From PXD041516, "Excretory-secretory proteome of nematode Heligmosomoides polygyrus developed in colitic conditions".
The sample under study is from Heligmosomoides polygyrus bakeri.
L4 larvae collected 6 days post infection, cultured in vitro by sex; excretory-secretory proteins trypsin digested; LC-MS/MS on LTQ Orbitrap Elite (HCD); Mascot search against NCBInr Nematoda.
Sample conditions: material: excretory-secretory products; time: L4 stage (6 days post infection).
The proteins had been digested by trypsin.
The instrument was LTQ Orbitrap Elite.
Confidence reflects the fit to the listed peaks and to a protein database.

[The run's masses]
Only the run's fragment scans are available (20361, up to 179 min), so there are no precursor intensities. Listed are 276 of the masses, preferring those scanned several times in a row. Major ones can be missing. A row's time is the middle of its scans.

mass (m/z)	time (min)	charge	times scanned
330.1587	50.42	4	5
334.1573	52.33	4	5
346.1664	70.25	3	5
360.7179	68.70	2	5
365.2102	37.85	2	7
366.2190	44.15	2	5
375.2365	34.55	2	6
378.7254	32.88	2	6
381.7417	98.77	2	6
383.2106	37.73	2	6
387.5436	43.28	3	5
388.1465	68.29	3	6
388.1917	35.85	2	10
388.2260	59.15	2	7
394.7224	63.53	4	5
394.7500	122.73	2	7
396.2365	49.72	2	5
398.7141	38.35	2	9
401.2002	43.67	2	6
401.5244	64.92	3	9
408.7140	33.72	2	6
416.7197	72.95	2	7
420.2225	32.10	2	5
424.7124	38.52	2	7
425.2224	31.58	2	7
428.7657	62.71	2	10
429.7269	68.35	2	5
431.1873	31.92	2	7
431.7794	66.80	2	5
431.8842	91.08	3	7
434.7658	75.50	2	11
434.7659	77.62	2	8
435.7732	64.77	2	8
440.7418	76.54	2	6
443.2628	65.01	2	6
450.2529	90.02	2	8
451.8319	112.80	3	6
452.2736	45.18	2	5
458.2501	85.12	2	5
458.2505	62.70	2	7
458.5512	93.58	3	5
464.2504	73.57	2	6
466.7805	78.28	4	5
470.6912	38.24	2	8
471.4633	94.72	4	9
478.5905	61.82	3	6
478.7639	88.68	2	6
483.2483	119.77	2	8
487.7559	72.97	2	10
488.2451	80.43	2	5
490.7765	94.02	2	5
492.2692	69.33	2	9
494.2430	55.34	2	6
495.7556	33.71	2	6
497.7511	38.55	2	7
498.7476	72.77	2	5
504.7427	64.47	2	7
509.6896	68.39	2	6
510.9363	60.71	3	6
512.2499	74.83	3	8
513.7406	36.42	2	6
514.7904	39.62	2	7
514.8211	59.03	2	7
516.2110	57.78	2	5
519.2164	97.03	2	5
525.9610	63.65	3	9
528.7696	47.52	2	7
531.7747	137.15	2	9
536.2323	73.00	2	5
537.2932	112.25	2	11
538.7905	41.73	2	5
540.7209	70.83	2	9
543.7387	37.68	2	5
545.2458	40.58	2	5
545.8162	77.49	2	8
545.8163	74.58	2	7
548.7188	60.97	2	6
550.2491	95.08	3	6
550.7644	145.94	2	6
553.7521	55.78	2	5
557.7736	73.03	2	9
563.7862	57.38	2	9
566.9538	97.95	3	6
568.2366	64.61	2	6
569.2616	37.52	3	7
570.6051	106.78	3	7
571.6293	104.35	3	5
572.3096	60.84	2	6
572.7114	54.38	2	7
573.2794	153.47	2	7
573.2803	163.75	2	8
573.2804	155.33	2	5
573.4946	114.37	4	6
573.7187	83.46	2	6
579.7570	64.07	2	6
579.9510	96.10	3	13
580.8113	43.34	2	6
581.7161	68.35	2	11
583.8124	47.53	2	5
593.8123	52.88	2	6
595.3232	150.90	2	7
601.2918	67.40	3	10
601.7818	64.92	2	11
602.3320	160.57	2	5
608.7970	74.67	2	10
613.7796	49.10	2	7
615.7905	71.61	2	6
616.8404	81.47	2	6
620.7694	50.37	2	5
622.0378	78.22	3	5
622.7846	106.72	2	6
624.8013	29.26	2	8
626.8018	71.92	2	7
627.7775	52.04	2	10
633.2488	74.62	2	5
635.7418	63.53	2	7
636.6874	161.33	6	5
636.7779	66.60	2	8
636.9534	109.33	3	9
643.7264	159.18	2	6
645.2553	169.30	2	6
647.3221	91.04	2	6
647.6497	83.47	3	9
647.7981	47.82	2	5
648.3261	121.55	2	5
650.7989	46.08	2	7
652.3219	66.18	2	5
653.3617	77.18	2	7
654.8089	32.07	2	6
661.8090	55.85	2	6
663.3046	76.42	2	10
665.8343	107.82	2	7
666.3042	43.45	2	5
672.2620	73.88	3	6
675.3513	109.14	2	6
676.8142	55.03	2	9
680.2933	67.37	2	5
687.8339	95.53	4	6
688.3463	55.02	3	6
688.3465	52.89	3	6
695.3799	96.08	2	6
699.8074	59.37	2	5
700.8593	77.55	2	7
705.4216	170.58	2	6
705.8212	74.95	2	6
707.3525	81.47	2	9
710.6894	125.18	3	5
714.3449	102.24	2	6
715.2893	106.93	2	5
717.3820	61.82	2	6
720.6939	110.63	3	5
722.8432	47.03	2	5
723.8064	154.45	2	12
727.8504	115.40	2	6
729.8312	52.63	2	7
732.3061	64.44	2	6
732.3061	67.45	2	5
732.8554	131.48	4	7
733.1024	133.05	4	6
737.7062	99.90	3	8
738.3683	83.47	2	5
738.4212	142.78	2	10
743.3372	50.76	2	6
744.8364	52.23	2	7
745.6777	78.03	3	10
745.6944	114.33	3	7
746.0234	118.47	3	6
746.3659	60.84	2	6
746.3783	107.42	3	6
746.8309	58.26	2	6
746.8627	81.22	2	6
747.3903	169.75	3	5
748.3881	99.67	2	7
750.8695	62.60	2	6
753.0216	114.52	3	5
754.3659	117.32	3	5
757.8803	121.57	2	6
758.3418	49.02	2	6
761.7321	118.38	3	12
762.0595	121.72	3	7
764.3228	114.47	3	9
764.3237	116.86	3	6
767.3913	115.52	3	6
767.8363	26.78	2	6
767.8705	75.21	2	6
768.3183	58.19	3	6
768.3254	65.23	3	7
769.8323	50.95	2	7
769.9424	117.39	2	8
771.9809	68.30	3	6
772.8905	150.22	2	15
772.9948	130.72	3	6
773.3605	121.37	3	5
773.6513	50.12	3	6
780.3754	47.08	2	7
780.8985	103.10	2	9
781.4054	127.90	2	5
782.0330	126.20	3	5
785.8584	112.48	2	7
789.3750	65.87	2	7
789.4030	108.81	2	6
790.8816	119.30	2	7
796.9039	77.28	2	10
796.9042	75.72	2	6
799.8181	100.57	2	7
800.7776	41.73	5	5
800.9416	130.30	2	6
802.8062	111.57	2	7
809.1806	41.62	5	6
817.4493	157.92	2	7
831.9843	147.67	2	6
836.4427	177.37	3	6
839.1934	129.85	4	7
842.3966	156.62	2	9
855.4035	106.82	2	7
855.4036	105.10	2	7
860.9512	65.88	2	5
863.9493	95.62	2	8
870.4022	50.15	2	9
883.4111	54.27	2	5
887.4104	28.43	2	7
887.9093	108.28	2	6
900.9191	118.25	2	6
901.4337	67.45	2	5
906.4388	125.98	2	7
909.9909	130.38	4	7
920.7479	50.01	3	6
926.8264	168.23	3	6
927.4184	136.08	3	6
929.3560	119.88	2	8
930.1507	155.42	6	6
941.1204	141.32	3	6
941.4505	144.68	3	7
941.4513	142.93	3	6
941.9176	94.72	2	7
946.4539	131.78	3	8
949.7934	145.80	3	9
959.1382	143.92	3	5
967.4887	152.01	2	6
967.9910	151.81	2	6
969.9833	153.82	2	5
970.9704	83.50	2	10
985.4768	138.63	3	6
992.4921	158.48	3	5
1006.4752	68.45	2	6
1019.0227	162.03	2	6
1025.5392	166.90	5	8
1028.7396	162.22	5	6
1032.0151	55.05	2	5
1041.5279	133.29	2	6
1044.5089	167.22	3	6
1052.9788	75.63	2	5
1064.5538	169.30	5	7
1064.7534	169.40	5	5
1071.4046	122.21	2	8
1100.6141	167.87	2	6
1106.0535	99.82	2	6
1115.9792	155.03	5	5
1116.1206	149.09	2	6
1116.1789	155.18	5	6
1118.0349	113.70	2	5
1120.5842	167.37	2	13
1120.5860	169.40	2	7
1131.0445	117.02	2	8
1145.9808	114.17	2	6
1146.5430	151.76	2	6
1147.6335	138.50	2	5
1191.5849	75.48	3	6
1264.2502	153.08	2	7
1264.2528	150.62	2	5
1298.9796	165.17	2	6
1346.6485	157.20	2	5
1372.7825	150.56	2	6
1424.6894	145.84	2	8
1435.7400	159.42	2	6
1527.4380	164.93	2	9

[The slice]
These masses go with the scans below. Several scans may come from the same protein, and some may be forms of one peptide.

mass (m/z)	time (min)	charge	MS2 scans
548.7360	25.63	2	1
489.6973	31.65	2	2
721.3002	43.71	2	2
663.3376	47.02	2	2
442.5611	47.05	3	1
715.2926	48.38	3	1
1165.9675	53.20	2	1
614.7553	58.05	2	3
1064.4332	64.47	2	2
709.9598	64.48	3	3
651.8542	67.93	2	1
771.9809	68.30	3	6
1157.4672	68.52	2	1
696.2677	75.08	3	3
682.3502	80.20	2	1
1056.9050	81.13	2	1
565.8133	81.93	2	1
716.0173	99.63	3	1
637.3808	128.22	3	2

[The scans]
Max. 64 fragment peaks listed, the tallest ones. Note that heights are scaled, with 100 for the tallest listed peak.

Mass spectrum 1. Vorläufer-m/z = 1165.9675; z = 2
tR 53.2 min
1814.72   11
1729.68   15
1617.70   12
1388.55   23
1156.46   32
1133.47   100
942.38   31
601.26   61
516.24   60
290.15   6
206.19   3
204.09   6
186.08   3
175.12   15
Fragment matches: 1133.47 [b10-NH3]; 601.26 [b5]; 516.24 [y4]; 1156.46 [precursor-H2O^2]; 942.38 [b8]; 1388.55 [y11]; 175.12 [y1]; 1729.68 [y14]; 1814.72 [b15]; 290.15 [y2]
Sequence: AREEDPEDHAWSM[Oxidation]EDPEDR via the M+1 peak
Confidence: tentative
Alternative assignments: AREEDPEDHAW[Oxidation]SMEDPEDR via the M+1 peak - doubtful
The site of the modification is ambiguous.
From: a variant or close relative of Secreted protein (HPBE_LOCUS10656, A0A183FRZ5)

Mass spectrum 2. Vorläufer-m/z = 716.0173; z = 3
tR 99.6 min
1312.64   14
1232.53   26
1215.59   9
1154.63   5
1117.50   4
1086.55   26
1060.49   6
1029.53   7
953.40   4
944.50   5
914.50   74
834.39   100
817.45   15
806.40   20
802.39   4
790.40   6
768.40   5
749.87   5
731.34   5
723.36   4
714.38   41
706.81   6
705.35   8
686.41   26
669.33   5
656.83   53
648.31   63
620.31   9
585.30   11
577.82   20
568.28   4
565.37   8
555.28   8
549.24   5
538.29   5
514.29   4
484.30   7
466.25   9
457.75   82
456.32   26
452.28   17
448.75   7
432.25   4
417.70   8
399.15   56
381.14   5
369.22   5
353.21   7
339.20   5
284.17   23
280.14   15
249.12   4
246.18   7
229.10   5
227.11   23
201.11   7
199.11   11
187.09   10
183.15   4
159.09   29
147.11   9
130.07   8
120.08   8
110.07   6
Fragment matches: 834.39 [b8]; 457.75 [y8^2]; 914.50 [y8]; 648.31 [b7]; 399.15 [int PEGD]; 656.83 [y12^2]; 159.09 [imm. W]; 1232.53 [b12]; 686.41 [y6]; 456.32 [y4]; 1086.55 [y10]; 806.40 [a8]; 817.45 [y7]; 280.14 [b3]; 1312.64 [y12]; 620.31 [a7]; 1215.59 [y11]; 417.70 [b8^2]; 1029.53 [y9]; 246.18 [y2]; 448.75 [y8-H2O^2]; 1060.49 [b10]; 110.07 [imm. H]; 790.40 [y14-H2O^2]; 549.24 [b6]; 749.87 [y13^2]; 669.33 [int PMTEPI]; 229.10 [int PM]; 1117.50 [b11]
Sequence: AAHPDGVWPEGDPMTEPIVK
Confidence: confident
Alternative assignments: none close
From: Aldo_ket_red domain-containing protein (HPBE_LOCUS13059, A0A3P8AFN7)

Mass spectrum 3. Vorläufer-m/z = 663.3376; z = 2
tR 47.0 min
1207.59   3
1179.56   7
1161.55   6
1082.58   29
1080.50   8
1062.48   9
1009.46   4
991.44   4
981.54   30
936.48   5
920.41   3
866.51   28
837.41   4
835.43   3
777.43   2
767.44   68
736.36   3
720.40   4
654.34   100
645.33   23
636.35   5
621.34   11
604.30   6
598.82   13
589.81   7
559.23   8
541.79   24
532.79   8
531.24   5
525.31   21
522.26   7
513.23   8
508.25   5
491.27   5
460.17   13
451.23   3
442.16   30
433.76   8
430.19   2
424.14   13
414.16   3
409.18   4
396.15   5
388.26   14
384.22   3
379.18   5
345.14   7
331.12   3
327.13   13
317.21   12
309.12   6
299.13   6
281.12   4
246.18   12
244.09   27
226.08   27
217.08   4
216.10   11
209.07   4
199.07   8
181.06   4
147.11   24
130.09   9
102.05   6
Fragment matches: 767.44 [y7]; 981.54 [y9]; 442.16 [b4-H2O]; 1082.58 [y10]; 866.51 [y8]; 244.09 [b2]; 226.08 [b2-H2O]; 147.11 [y1]; 525.31 [y5]; 388.26 [y4]; 327.13 [b3-H2O]; 460.17 [b4]; 598.82 [y11^2]; 246.18 [y2]; 216.10 [a2]; 130.09 [y1-NH3]; 1062.48 [b10-H2O]; 433.76 [y8^2]; 532.79 [y10-H2O^2]; 559.23 [b5]; 1080.50 [b10]; 1179.56 [b11]; 345.14 [b3]; 589.81 [y11-H2O^2]; 102.05 [a1]; 1161.55 [b11-H2O]; 491.27 [y9^2]; 636.35 [y6-H2O]; 531.24 [a5]; 991.44 [b9-H2O]; 409.18 [int EHAA]; 1009.46 [b9]; 451.23 [int IEHA]; 920.41 [b8-H2O]; 331.12 [int NTD]; 430.19 [int NTDV]
Sequence: ENTDVIEHAAVK
Confidence: confident
Alternative assignments: none close
From: Cystatin domain-containing protein (HPBE_LOCUS10395, A0A183FRE4)

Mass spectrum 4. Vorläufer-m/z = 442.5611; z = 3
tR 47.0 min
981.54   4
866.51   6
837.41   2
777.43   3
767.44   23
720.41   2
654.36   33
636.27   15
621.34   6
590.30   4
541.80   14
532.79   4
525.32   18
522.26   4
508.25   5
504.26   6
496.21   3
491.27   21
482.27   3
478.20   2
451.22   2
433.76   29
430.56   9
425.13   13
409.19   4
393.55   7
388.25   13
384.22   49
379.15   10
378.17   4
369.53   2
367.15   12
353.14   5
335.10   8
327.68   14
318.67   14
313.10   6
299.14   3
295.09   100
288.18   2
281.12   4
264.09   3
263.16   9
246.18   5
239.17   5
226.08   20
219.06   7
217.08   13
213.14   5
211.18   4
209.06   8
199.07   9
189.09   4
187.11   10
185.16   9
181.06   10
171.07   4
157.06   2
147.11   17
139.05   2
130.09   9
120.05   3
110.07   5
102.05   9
The same neutral mass as scan 3, at another charge and at about the same time. Recurring here: that scan's y1, y5, y7, y8, y8^2, y9 and y9^2.
Fragment matches: 384.22 [y7^2]; 654.36 [y6]; 433.76 [y8^2]; 767.44 [y7]; 491.27 [y9^2]; 226.08 [b2-H2O]; 525.32 [y5]; 147.11 [y1]; 541.80 [y10^2]; 318.67 [y6-H2O^2]; 327.68 [y6^2]; 263.16 [y5^2]; 102.05 [a1]; 130.09 [y1-NH3]; 866.51 [y8]; 110.07 [imm. H]; 590.30 [y11-NH3^2]; 532.79 [y10-H2O^2]; 981.54 [y9]; 482.27 [y9-H2O^2]
Sequence: ENTDVIEHAAVK
Confidence: confident
Alternative assignments: none close
From: Cystatin domain-containing protein (HPBE_LOCUS10395, A0A183FRE4)

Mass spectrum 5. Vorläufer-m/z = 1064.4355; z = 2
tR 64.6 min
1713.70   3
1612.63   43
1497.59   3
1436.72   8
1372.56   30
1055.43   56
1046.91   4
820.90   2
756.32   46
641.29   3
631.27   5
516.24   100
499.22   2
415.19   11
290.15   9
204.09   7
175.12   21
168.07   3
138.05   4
Fragment matches: 516.24 [y4]; 1055.43 [precursor-H2O^2]; 756.32 [b6]; 1612.63 [b13]; 1372.56 [y11]; 175.12 [y1]; 415.19 [b3]; 290.15 [y2]; 631.27 [y5]; 641.29 [b5]; 499.22 [y4-NH3]
Sequence: REEPEDHAWSMEDPEDR
Confidence: fairly confident
Alternative assignments: none close
From: Secreted protein (HPBE_LOCUS10656, A0A183FRZ5)

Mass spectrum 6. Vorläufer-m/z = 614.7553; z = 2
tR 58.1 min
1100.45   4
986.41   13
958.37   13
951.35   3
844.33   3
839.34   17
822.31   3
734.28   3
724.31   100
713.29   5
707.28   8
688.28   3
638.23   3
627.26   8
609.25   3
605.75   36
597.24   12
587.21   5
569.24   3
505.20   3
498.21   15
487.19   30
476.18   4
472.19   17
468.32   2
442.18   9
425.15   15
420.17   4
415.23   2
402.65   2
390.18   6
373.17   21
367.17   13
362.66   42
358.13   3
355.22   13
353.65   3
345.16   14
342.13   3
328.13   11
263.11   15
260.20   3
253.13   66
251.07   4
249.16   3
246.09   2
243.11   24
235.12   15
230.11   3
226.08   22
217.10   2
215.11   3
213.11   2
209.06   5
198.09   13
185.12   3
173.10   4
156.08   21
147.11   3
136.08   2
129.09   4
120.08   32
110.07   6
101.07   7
Fragment matches: 724.31 [y6]; 253.13 [y2]; 362.66 [y6^2]; 605.75 [precursor-H2O^2]; 120.08 [imm. F]; 487.19 [b4-H2O]; 243.11 [b2]; 226.08 [b2-NH3]; 156.08 [y1]; 472.19 [int PEMN]; 839.34 [y7]; 235.12 [y2-H2O]; 498.21 [y4]; 958.37 [b8-H2O]; 367.17 [y3]; 986.41 [y8]; 707.28 [y6-NH3]; 627.26 [y5]; 101.07 [a1]; 390.18 [b3]; 110.07 [imm. H]; 713.29 [b6-H2O]; 420.17 [y7^2]; 1100.45 [y9]; 505.20 [b4]; 844.33 [b7-H2O]; 353.65 [y6-H2O^2]; 609.25 [y5-H2O]; 215.11 [a2]; 342.13 [int DPE]; 822.31 [y7-NH3]
Sequence: QNFDPEMNPH
Confidence: confident
Alternative assignments: none close
From: Cystatin domain-containing protein (HPBE_LOCUS10395, A0A183FRE4)

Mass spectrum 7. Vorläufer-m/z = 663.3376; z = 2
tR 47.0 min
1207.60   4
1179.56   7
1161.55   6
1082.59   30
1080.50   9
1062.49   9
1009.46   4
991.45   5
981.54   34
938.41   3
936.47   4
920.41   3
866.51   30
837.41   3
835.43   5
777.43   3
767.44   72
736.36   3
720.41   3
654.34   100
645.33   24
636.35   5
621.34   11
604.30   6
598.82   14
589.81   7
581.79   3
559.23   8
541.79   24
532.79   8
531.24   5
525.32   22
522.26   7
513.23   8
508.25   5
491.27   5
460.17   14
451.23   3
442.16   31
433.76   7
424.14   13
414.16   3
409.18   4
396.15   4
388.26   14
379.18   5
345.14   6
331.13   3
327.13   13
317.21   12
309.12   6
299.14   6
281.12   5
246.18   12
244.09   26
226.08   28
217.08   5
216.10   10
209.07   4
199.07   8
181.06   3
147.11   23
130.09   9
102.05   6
Same precursor as scan 3 and at about the same time. Shared peaks include that scan's y5, y7, y8, y8^2, y9, y9^2, y10 and y11^2.
Fragment matches: 767.44 [y7]; 981.54 [y9]; 442.16 [b4-H2O]; 1082.59 [y10]; 866.51 [y8]; 226.08 [b2-H2O]; 244.09 [b2]; 147.11 [y1]; 525.32 [y5]; 388.26 [y4]; 460.17 [b4]; 598.82 [y11^2]; 327.13 [b3-H2O]; 246.18 [y2]; 216.10 [a2]; 130.09 [y1-NH3]; 1080.50 [b10]; 1062.49 [b10-H2O]; 559.23 [b5]; 532.79 [y10-H2O^2]; 433.76 [y8^2]; 1179.56 [b11]; 589.81 [y11-H2O^2]; 345.14 [b3]; 1161.55 [b11-H2O]; 102.05 [a1]; 531.24 [a5]; 491.27 [y9^2]; 636.35 [y6-H2O]; 991.45 [b9-H2O]; 1009.46 [b9]; 409.18 [int EHAA]; 331.13 [int NTD]; 920.41 [b8-H2O]; 451.23 [int IEHA]; 938.41 [b8]
Sequence: ENTDVIEHAAVK
Confidence: confident
Alternative assignments: none close
From: Cystatin domain-containing protein (HPBE_LOCUS10395, A0A183FRE4)

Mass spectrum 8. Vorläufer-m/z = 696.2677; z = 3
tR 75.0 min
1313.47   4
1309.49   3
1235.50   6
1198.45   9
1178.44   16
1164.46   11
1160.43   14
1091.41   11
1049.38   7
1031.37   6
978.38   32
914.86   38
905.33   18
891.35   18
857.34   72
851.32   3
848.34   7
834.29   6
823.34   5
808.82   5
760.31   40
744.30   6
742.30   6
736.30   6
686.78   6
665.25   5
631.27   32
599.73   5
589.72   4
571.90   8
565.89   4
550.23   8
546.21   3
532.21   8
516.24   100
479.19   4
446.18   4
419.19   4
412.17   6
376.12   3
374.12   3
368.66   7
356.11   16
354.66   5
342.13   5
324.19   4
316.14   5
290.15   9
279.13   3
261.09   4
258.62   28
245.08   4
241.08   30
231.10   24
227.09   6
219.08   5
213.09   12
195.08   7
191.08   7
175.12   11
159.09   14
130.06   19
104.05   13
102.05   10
Fragment matches: 516.24 [y4]; 857.34 [y14^2]; 760.31 [y6]; 914.86 [y15^2]; 631.27 [y5]; 978.38 [y8]; 241.08 [b2-H2O]; 231.10 [a2]; 891.35 [y7]; 905.33 [b8-H2O]; 356.11 [b3-H2O]; 1178.44 [b10-H2O]; 159.09 [imm. W]; 104.05 [imm. M]; 213.09 [int DP]; 1091.41 [b9-H2O]; 1164.46 [y9]; 175.12 [y1]; 102.05 [a1]; 290.15 [y2]; 550.23 [int PEDHA]; 571.90 [y14^3]; 191.08 [int SM-CO]; 848.34 [y14-H2O^2]; 736.30 [int PEDHAW]; 686.78 [y11^2]; 744.30 [y12^2]; 834.29 [b7-H2O]; 742.30 [y6-H2O]; 1235.50 [y10]; 219.08 [int SM]; 808.82 [y13^2]; 316.14 [y5^2]; 342.13 [int EDP]; 589.72 [b10-H2O^2]; 419.19 [y3]; 479.19 [int PEDH]; 245.08 [int ED]; 261.09 [int ME]; 446.18 [y7^2]; 1309.49 [b11-H2O]; 376.12 [int MED]; 546.21 [b9-H2O^2]; 374.12 [b3]
Sequence: EEDPEDHAWSMEDPEDR
Confidence: confident
Alternative assignments: none close
From: a variant or close relative of Secreted protein (HPBE_LOCUS10656, A0A183FRZ5)

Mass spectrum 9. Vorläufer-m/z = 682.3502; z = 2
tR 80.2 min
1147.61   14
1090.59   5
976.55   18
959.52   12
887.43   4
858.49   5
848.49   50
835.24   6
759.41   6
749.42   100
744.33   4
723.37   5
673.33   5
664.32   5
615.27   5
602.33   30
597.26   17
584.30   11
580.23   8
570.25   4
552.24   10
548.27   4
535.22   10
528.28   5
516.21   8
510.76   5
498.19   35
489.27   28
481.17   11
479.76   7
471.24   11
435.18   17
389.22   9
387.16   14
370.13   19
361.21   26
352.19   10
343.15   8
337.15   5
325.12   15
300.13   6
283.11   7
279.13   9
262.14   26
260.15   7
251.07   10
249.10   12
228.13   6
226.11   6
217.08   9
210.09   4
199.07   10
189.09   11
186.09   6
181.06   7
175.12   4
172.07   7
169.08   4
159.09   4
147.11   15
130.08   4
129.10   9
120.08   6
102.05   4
Fragment matches: 749.42 [y6]; 848.49 [y7]; 498.19 [b5-H2O]; 489.27 [y4]; 262.14 [y2]; 361.21 [y3]; 370.13 [b4-H2O]; 976.55 [y8]; 597.26 [b6-H2O]; 387.16 [int SGNQ]; 1147.61 [y10]; 959.52 [y8-NH3]; 189.09 [a2]; 199.07 [b2-H2O]; 129.10 [y1-H2O]; 217.08 [b2]; 389.22 [int FLQ]; 300.13 [int GNQ]; 120.08 [imm. F]; 1090.59 [y9]; 615.27 [b6]; 744.33 [b7-H2O]
Sequence: ESGNQVFLQVDK
Confidence: fairly confident
Alternative assignments: none close
From: Protein-L-isoaspartate(D-aspartate) O-methyltransferase (HPBE_LOCUS8497, A0A3P7ZFG4)

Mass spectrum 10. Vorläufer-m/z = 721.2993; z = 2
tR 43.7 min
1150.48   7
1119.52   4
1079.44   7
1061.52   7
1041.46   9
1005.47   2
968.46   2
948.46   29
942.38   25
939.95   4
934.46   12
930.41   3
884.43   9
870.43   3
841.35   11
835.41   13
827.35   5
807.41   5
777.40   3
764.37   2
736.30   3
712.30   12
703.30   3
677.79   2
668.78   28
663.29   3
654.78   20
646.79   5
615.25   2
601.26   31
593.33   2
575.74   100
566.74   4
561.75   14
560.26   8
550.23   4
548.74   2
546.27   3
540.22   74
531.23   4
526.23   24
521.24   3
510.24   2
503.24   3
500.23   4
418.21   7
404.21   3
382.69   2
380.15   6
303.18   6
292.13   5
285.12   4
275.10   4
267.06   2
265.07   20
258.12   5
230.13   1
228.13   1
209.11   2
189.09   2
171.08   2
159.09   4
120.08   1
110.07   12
Fragment matches: 575.74 [b10^2]; 540.22 [b9^2]; 601.26 [b5]; 668.78 [b11^2]; 942.38 [b8]; 110.07 [imm. H]; 712.30 [precursor-H2O^2]; 841.35 [y7]; 1150.48 [b10]; 1079.44 [b9]; 827.35 [b7]; 258.12 [int AW]; 292.13 [y2]; 566.74 [b10-H2O^2]; 550.23 [int PEDHA]; 500.23 [y4]; 159.09 [imm. W]; 736.30 [int PEDHAW]; 615.25 [y5]; 209.11 [int HA]; 230.13 [int AW-CO]
Sequence: AREEDPEDHAWS
Confidence: confident
Alternative assignments: none close
From: a variant or close relative of Secreted protein (HPBE_LOCUS10656, A0A183FRZ5)

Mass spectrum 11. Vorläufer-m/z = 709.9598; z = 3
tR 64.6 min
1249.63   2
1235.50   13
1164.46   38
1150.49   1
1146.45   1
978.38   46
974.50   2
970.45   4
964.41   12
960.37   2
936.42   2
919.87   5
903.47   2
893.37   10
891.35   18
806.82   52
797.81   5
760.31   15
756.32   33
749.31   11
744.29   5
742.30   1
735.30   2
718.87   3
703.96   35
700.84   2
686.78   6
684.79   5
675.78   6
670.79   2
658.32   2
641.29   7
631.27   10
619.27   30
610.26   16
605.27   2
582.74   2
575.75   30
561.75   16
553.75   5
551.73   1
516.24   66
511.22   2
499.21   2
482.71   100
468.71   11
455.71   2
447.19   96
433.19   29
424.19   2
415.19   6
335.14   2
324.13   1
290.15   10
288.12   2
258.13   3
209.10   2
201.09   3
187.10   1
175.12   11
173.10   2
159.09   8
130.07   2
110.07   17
The same neutral mass as scan 5, at another charge and at about the same time. Shared peaks include that scan's b3, b5, b6, y1, y2, y4 and y5.
Fragment matches: 482.71 [b8^2]; 447.19 [b7^2]; 516.24 [y4]; 806.82 [b13^2]; 978.38 [y8]; 1164.46 [y9]; 703.96 [precursor-H2O^3]; 756.32 [b6]; 619.27 [b10^2]; 575.75 [b9^2]; 891.35 [y7]; 110.07 [imm. H]; 610.26 [b10-H2O^2]; 760.31 [y6]; 1235.50 [y10]; 964.41 [b8]; 175.12 [y1]; 749.31 [b12^2]; 290.15 [y2]; 893.37 [b7]; 631.27 [y5]; 159.09 [imm. W]; 641.29 [b5]; 415.19 [b3]; 675.78 [b11-H2O^2]; 686.78 [y11^2]; 684.79 [b11^2]; 744.29 [y12^2]; 797.81 [b13-H2O^2]; 919.87 [b15^2]; 582.74 [y9^2]; 960.37 [y8-H2O]; 499.21 [y4-NH3]; 936.42 [a8]; 209.10 [int HA]; 1146.45 [y9-H2O]; 1150.49 [b9]; 324.13 [int DHA]; 742.30 [y6-H2O]
Sequence: REEPEDHAWSMEDPEDR
Confidence: confident
Alternative assignments: none close
From: Secreted protein (HPBE_LOCUS10656, A0A183FRZ5)

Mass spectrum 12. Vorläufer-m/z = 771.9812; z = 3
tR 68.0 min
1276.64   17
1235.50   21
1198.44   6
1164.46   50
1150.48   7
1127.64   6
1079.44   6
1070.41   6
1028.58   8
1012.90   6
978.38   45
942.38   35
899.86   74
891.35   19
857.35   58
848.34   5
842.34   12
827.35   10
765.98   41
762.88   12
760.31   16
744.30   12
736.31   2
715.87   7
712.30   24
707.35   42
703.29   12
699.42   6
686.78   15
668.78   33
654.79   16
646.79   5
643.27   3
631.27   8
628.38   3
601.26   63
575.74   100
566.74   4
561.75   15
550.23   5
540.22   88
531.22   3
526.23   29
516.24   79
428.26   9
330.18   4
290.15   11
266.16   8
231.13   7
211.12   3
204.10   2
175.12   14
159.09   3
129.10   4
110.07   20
Compared with scan 8, the neutral mass is about 227.14 Da heavier. The peaks in common include that scan's y6, y7, y8, y9, y10, y11^2, y12^2 and y14^2. Moved by the same mass: that scan's b3 to 601.26 (b5 here).
Fragment matches: 575.74 [b10^2]; 540.22 [b9^2]; 516.24 [y4]; 899.86 [b15^2]; 601.26 [b5]; 857.35 [y14^2]; 1164.46 [y9]; 978.38 [y8]; 765.98 [precursor-H2O^3]; 942.38 [b8]; 668.78 [b11^2]; 712.30 [b12^2]; 1235.50 [y10]; 110.07 [imm. H]; 891.35 [y7]; 760.31 [y6]; 686.78 [y11^2]; 175.12 [y1]; 842.34 [b14^2]; 703.29 [b12-H2O^2]; 744.30 [y12^2]; 290.15 [y2]; 827.35 [b7]; 631.27 [y5]; 1150.48 [b10]; 1012.90 [b17^2]; 1079.44 [b9]; 1070.41 [b18^2]; 848.34 [y14-H2O^2]; 550.23 [int PEDHA]; 566.74 [b10-H2O^2]; 159.09 [imm. W]; 531.22 [b9-H2O^2]; 211.12 [b2-NH3]; 736.31 [int PEDHAW]
Sequence: AREEDPEDHAWSMEDPEDR
Confidence: confident
Alternative assignments: none close
From: a variant or close relative of Secreted protein (HPBE_LOCUS10656, A0A183FRZ5)

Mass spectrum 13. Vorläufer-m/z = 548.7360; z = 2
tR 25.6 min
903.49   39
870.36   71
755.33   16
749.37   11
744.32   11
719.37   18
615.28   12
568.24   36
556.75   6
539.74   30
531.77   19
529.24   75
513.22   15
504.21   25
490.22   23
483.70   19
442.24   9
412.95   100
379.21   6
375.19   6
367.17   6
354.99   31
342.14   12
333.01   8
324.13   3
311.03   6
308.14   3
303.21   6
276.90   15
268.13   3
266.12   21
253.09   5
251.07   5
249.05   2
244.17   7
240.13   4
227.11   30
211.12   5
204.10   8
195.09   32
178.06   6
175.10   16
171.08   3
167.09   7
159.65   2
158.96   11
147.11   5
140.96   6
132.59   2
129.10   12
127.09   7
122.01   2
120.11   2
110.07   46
Fragment matches: 529.24 [b5]; 870.36 [b8]; 110.07 [imm. H]; 568.24 [y5]; 539.74 [precursor-H2O^2]; 227.11 [y2]; 504.21 [b9^2]; 755.33 [b7]; 513.22 [y9^2]; 342.14 [y3]; 211.12 [b2-NH3]; 253.09 [int DH]; 324.13 [y3-H2O]
Sequence: ARGEDPEDHA
Confidence: confident
Alternative assignments: none close
From: a variant or close relative of Secreted protein (HPBE_LOCUS10656, A0A183FRZ5)

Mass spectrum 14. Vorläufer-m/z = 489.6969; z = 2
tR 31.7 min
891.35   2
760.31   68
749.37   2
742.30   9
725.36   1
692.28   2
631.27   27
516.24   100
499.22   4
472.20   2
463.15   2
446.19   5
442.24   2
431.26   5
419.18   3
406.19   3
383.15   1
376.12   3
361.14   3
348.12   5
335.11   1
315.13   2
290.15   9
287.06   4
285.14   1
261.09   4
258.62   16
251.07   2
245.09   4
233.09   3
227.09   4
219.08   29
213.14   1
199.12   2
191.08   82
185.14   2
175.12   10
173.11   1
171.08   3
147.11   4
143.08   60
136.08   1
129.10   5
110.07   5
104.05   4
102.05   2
Against scan 8, this peptide measures about 1108.40 Da lighter. Shared peaks include scan 8's y1, y2, y4, y5, y6 and y7.
Fragment matches: 516.24 [y4]; 191.08 [a2]; 760.31 [y6]; 219.08 [b2]; 631.27 [y5]; 258.62 [y4^2]; 175.12 [y1]; 290.15 [y2]; 742.30 [y6-H2O]; 348.12 [b3]; 261.09 [int ME]; 104.05 [imm. M]; 499.22 [y4-NH3]; 233.09 [int ME-CO]; 376.12 [int MED]; 463.15 [b4]; 102.05 [imm. E]; 891.35 [y7]
Sequence: SMEDPEDR
Confidence: confident
Alternative assignments: none close
From: Secreted protein (HPBE_LOCUS10656, A0A183FRZ5)

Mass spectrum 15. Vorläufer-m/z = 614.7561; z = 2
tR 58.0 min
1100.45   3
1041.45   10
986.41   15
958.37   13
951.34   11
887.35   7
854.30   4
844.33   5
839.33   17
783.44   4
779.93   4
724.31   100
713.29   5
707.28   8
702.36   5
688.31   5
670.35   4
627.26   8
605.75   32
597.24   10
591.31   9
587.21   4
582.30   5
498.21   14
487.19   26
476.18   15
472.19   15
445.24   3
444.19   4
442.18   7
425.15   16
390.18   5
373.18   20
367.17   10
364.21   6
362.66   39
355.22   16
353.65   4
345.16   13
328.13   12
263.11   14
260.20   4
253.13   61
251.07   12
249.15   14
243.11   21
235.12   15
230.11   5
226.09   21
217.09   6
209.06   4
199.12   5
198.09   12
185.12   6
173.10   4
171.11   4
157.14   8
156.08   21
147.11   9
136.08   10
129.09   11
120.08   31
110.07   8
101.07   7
Same precursor as scan 6 and at about the same time. Shared peaks include scan 6's y3, y4, y5, y6, y6^2, y7, y8 and y9.
Fragment matches: 724.31 [y6]; 253.13 [y2]; 362.66 [y6^2]; 605.75 [precursor-H2O^2]; 120.08 [imm. F]; 487.19 [b4-H2O]; 243.11 [b2]; 156.08 [y1]; 839.33 [y7]; 986.41 [y8]; 472.19 [int PEMN]; 235.12 [y2-H2O]; 498.21 [y4]; 958.37 [b8-H2O]; 367.17 [y3]; 707.28 [y6-NH3]; 110.07 [imm. H]; 627.26 [y5]; 101.07 [a1]; 713.29 [b6-H2O]; 390.18 [b3]; 844.33 [b7-H2O]; 353.65 [y6-H2O^2]; 1100.45 [y9]
Sequence: QNFDPEMNPH
Confidence: confident
Alternative assignments: none close
From: Cystatin domain-containing protein (HPBE_LOCUS10395, A0A183FRE4)

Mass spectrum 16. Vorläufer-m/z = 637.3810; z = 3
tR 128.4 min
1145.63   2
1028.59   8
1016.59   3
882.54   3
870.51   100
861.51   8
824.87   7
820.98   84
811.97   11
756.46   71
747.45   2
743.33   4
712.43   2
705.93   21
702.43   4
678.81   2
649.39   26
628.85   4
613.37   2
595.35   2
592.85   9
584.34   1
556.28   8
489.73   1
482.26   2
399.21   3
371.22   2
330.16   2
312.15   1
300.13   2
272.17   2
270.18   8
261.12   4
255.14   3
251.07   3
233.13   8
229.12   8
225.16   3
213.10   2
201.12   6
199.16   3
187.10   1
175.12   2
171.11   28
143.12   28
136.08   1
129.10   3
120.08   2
Fragment matches: 870.51 [y15^2]; 820.98 [y14^2]; 756.46 [y13^2]; 143.12 [a2]; 171.11 [b2]; 649.39 [y11^2]; 705.93 [y12^2]; 811.97 [y14-H2O^2]; 592.85 [y10^2]; 861.51 [y15-H2O^2]; 229.12 [int VE]; 1028.59 [y9]; 270.18 [b3]; 201.12 [int VE-CO]; 702.43 [y6]; 882.54 [b8]; 255.14 [y2-NH3]; 330.16 [int VET]; 272.17 [y2]; 747.45 [y13-H2O^2]; 120.08 [imm. F]; 595.35 [b6-H2O]; 175.12 [y1]; 482.26 [b5-H2O]; 312.15 [int VET-H2O]; 584.34 [y10-NH3^2]
Sequence: AVVETLLRPTQFGLIPR
Confidence: confident
Alternative assignments: none close
From: PGM_PMM_IV domain-containing protein (HPBE_LOCUS11680, A0A183FU52)

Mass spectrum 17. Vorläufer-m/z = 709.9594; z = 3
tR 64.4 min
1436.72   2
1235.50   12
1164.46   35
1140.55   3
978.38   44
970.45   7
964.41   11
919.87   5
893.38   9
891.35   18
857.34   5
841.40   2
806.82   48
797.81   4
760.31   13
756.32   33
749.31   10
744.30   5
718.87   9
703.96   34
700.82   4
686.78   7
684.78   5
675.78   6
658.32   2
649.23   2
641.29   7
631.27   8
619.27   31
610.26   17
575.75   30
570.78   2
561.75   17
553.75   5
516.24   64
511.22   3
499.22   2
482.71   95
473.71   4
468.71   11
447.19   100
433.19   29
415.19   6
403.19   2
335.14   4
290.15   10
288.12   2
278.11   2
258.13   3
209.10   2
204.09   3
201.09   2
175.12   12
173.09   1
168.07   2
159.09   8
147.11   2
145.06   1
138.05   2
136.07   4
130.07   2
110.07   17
The same neutral mass as scan 5, at another charge and at about the same time. Shared peaks include that scan's b3, b5, b6, y1, y2, y4 and y5.
Fragment matches: 447.19 [b7^2]; 482.71 [b8^2]; 516.24 [y4]; 806.82 [b13^2]; 978.38 [y8]; 1164.46 [y9]; 703.96 [precursor-H2O^3]; 756.32 [b6]; 619.27 [b10^2]; 575.75 [b9^2]; 891.35 [y7]; 110.07 [imm. H]; 610.26 [b10-H2O^2]; 760.31 [y6]; 175.12 [y1]; 1235.50 [y10]; 964.41 [b8]; 749.31 [b12^2]; 290.15 [y2]; 893.38 [b7]; 631.27 [y5]; 159.09 [imm. W]; 641.29 [b5]; 686.78 [y11^2]; 675.78 [b11-H2O^2]; 415.19 [b3]; 684.78 [b11^2]; 857.34 [y14^2]; 744.30 [y12^2]; 919.87 [b15^2]; 473.71 [b8-H2O^2]; 797.81 [b13-H2O^2]; 201.09 [y3-H2O^2]; 499.22 [y4-NH3]; 209.10 [int HA]
Sequence: REEPEDHAWSMEDPEDR
Confidence: confident
Alternative assignments: none close
From: Secreted protein (HPBE_LOCUS10656, A0A183FRZ5)

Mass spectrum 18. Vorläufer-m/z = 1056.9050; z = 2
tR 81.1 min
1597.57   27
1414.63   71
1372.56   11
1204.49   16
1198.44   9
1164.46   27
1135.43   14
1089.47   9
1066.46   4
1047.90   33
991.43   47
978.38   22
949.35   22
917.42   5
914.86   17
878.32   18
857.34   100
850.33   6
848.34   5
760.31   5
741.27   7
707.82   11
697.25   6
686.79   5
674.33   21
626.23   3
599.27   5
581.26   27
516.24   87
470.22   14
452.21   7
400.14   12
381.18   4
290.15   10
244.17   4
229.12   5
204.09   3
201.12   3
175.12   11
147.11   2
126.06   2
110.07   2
Relative to scan 8, this peptide measures about 26.01 Da heavier. The peaks in common include that scan's y2, y4, y6, y8, y9, y11^2, y14^2 and y15^2. Shifted by that mass: that scan's b3 to 400.14.
Fragment matches: 857.34 [y14^2]; 516.24 [y4]; 1047.90 [precursor-H2O^2]; 1597.57 [b13]; 1164.46 [y9]; 949.35 [b8]; 978.38 [y8]; 878.32 [b7]; 914.86 [y15^2]; 1135.43 [b9]; 400.14 [b3]; 1372.56 [y11]; 175.12 [y1]; 290.15 [y2]; 850.33 [a7]; 686.79 [y11^2]; 848.34 [y14-H2O^2]; 760.31 [y6]; 626.23 [b5]; 110.07 [imm. H]
Sequence: [Delta:H(2)C(2)]-EEDPEDHAWSMEDPEDR
Confidence: fairly confident
Alternative assignments: none close
From: a variant or close relative of Secreted protein (HPBE_LOCUS10656, A0A183FRZ5)

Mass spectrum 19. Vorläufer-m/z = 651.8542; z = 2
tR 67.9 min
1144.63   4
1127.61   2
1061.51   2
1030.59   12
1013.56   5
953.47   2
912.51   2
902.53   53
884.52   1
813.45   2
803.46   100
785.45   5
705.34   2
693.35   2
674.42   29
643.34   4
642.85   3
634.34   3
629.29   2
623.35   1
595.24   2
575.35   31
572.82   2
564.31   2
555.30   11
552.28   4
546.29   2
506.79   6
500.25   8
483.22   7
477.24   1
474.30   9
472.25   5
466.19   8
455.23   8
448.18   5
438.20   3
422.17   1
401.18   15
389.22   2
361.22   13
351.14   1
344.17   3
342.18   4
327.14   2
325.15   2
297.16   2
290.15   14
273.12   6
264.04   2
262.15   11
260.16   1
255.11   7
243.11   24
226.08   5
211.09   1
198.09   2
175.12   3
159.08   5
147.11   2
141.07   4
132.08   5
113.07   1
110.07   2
Fragment matches: 803.46 [y7]; 902.53 [y8]; 575.35 [y5]; 674.42 [y6]; 243.11 [int NQ]; 401.18 [b4]; 361.22 [y3]; 1030.59 [y9]; 262.15 [y2]; 474.30 [y4]; 500.25 [b5]; 483.22 [b5-NH3]; 255.11 [b3-H2O]; 506.79 [y9-H2O^2]; 273.12 [b3]; 785.45 [y7-H2O]; 159.08 [b2]; 472.25 [a5]; 1013.56 [y9-NH3]; 342.18 [int NQV]; 141.07 [b2-H2O]; 1144.63 [y10]; 643.34 [precursor-NH3^2]; 175.12 [y1]; 642.85 [precursor-H2O^2]; 564.31 [y10-NH3^2]; 629.29 [b6]; 572.82 [y10^2]; 1127.61 [y10-NH3]; 884.52 [y8-H2O]; 623.35 [y11^2]
Sequence: GTNQVEVTIVSR
Confidence: confident
Alternative assignments: none close
From: Cystatin domain-containing protein (HPBE_LOCUS10395, A0A183FRE4)

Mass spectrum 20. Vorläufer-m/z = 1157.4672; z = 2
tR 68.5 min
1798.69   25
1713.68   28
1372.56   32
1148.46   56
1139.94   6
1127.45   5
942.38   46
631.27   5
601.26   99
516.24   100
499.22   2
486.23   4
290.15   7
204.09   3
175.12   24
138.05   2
Same neutral mass as scan 12, at another charge. Shared peaks include that scan's b5, b8, y1, y2, y4 and y5.
Fragment matches: 516.24 [y4]; 601.26 [b5]; 1148.46 [precursor-H2O^2]; 942.38 [b8]; 1372.56 [y11]; 1713.68 [y14]; 1798.69 [b15]; 175.12 [y1]; 290.15 [y2]; 631.27 [y5]; 486.23 [b4]; 499.22 [y4-NH3]
Sequence: AREEDPEDHAWSMEDPEDR
Confidence: fairly confident
Alternative assignments: none close
From: a variant or close relative of Secreted protein (HPBE_LOCUS10656, A0A183FRZ5)

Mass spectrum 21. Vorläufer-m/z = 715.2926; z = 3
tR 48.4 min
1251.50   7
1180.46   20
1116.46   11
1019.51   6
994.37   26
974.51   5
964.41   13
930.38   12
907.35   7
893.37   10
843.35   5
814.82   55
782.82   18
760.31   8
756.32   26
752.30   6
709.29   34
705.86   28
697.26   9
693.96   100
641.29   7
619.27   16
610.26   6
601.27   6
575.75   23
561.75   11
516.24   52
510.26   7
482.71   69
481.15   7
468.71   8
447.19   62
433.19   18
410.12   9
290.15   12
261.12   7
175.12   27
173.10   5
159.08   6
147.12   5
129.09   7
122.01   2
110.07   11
Against scan 11, this peptide measures about 16.00 Da heavier. Recurring here: scan 11's b8, b8^2, b9^2, b10^2, y1, y2, y4 and y6. Moved by the same mass, divided by the ion's charge: that scan's b13^2 to 814.82, y7 to 907.35, y8 to 994.37, y9 to 1180.46, y10 to 1251.50.
Fragment matches: 693.96 [precursor-CH4SO^3]; 482.71 [b8^2]; 447.19 [b7^2]; 814.82 [b13^2]; 516.24 [y4]; 709.29 [precursor-H2O^3]; 175.12 [y1]; 994.37 [y8]; 756.32 [b6]; 575.75 [b9^2]; 1180.46 [y9]; 619.27 [b10^2]; 964.41 [b8]; 290.15 [y2]; 930.38 [y8-CH4SO]; 1116.46 [y9-CH4SO]; 110.07 [imm. H]; 893.37 [b7]; 760.31 [y6]; 1251.50 [y10]; 907.35 [y7]; 641.29 [b5]; 752.30 [y12^2]; 610.26 [b10-H2O^2]; 843.35 [y7-CH4SO]
Sequence: REEPEDHAWSM[Oxidation]EDPEDR
Confidence: confident
Alternative assignments: none close
From: Secreted protein (HPBE_LOCUS10656, A0A183FRZ5)

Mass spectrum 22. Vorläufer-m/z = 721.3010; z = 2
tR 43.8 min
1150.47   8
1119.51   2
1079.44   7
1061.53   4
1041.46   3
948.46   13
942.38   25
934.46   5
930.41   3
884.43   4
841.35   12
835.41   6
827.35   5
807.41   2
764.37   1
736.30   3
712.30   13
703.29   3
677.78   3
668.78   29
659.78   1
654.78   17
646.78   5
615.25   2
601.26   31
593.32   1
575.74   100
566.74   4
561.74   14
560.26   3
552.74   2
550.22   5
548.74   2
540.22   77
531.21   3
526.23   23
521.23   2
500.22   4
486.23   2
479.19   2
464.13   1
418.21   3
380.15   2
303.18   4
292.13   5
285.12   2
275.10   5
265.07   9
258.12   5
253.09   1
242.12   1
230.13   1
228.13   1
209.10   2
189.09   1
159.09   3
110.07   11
Same precursor as scan 10 and at about the same time. Shared peaks include that scan's b9^2, b10, b10^2, b11^2, y2, y4, y5 and y7.
Fragment matches: 575.74 [b10^2]; 540.22 [b9^2]; 601.26 [b5]; 668.78 [b11^2]; 942.38 [b8]; 712.30 [precursor-H2O^2]; 841.35 [y7]; 110.07 [imm. H]; 1150.47 [b10]; 1079.44 [b9]; 258.12 [int AW]; 827.35 [b7]; 292.13 [y2]; 550.22 [int PEDHA]; 566.74 [b10-H2O^2]; 500.22 [y4]; 159.09 [imm. W]; 736.30 [int PEDHAW]; 209.10 [int HA]; 615.25 [y5]; 479.19 [int PEDH]; 486.23 [b4]; 659.78 [b11-H2O^2]; 230.13 [int AW-CO]; 253.09 [int DH]
Sequence: AREEDPEDHAWS
Confidence: confident
Alternative assignments: none close
From: a variant or close relative of Secreted protein (HPBE_LOCUS10656, A0A183FRZ5)

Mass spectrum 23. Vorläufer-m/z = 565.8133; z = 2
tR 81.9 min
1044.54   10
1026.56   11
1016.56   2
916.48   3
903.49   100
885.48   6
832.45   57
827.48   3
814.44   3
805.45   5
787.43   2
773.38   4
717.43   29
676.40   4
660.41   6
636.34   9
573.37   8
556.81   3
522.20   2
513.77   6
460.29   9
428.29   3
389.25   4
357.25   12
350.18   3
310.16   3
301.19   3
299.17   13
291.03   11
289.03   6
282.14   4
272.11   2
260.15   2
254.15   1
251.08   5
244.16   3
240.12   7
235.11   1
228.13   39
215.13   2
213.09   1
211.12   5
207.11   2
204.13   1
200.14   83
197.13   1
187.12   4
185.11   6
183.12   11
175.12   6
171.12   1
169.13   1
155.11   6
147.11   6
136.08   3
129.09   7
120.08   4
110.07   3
Fragment matches: 903.49 [y9]; 200.14 [a2]; 832.45 [y8]; 228.13 [b2]; 717.43 [y7]; 299.17 [b3]; 460.29 [y4]; 573.37 [y5]; 175.12 [y1]; 885.48 [y9-H2O]; 660.41 [y6]; 389.25 [y3]; 282.14 [b3-NH3]; 814.44 [y8-H2O]; 556.81 [precursor-H2O^2]
Sequence: NLADGSIATLR
Confidence: confident
Alternative assignments: none close
From: PGM_PMM_IV domain-containing protein (HPBE_LOCUS11680, A0A183FU52)

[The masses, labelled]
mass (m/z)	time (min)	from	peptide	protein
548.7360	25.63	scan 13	ARGEDPEDHA	a variant or close relative of Secreted protein (A0A183FRZ5)
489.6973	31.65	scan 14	SMEDPEDR	Secreted protein (A0A183FRZ5)
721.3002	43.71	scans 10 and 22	AREEDPEDHAWS	a variant or close relative of Secreted protein (A0A183FRZ5)
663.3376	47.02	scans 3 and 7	ENTDVIEHAAVK	Cystatin domain-containing protein (A0A183FRE4)
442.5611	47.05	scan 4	ENTDVIEHAAVK	Cystatin domain-containing protein (A0A183FRE4)
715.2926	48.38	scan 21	REEPEDHAWSM[Oxidation]EDPEDR	Secreted protein (A0A183FRZ5)
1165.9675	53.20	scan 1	AREEDPEDHAWSM[Oxidation]EDPEDR via the M+1 peak (site uncertain)	a variant or close relative of Secreted protein (A0A183FRZ5)
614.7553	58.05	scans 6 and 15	QNFDPEMNPH	Cystatin domain-containing protein (A0A183FRE4)
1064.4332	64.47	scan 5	REEPEDHAWSMEDPEDR	Secreted protein (A0A183FRZ5)
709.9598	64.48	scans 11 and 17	REEPEDHAWSMEDPEDR	Secreted protein (A0A183FRZ5)
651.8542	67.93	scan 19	GTNQVEVTIVSR	Cystatin domain-containing protein (A0A183FRE4)
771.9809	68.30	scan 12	AREEDPEDHAWSMEDPEDR	a variant or close relative of Secreted protein (A0A183FRZ5)
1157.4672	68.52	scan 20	AREEDPEDHAWSMEDPEDR	a variant or close relative of Secreted protein (A0A183FRZ5)
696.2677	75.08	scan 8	EEDPEDHAWSMEDPEDR	a variant or close relative of Secreted protein (A0A183FRZ5)
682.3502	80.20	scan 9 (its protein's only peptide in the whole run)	ESGNQVFLQVDK	Protein-L-isoaspartate(D-aspartate) O-methyltransferase (A0A3P7ZFG4) (rests on one peptide)
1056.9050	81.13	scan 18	[Delta:H(2)C(2)]-EEDPEDHAWSMEDPEDR	a variant or close relative of Secreted protein (A0A183FRZ5)
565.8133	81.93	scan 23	NLADGSIATLR	PGM_PMM_IV domain-containing protein (A0A183FU52)
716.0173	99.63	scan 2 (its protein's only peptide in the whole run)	AAHPDGVWPEGDPMTEPIVK	Aldo_ket_red domain-containing protein (A0A3P8AFN7) (rests on one peptide)
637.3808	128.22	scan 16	AVVETLLRPTQFGLIPR	PGM_PMM_IV domain-containing protein (A0A183FU52)

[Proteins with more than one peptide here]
- Scans 1, 5, 8, 10, 11, 12, 13, 14, 17, 18, 20, 21 and 22: 6 peptides of Secreted protein (HPBE_LOCUS10656, A0A183FRZ5) or of its close relatives.
- Scans 3, 4, 6, 7, 15 and 19: 3 peptides of Cystatin domain-containing protein (HPBE_LOCUS10395, A0A183FRE4). These scans cover residues 89-110 and 168-179 of its 188 residues.
- Scans 16 and 23: 2 peptides of PGM_PMM_IV domain-containing protein (HPBE_LOCUS11680, A0A183FU52). These scans cover residues 100-110 and 148-164 of its 165 residues.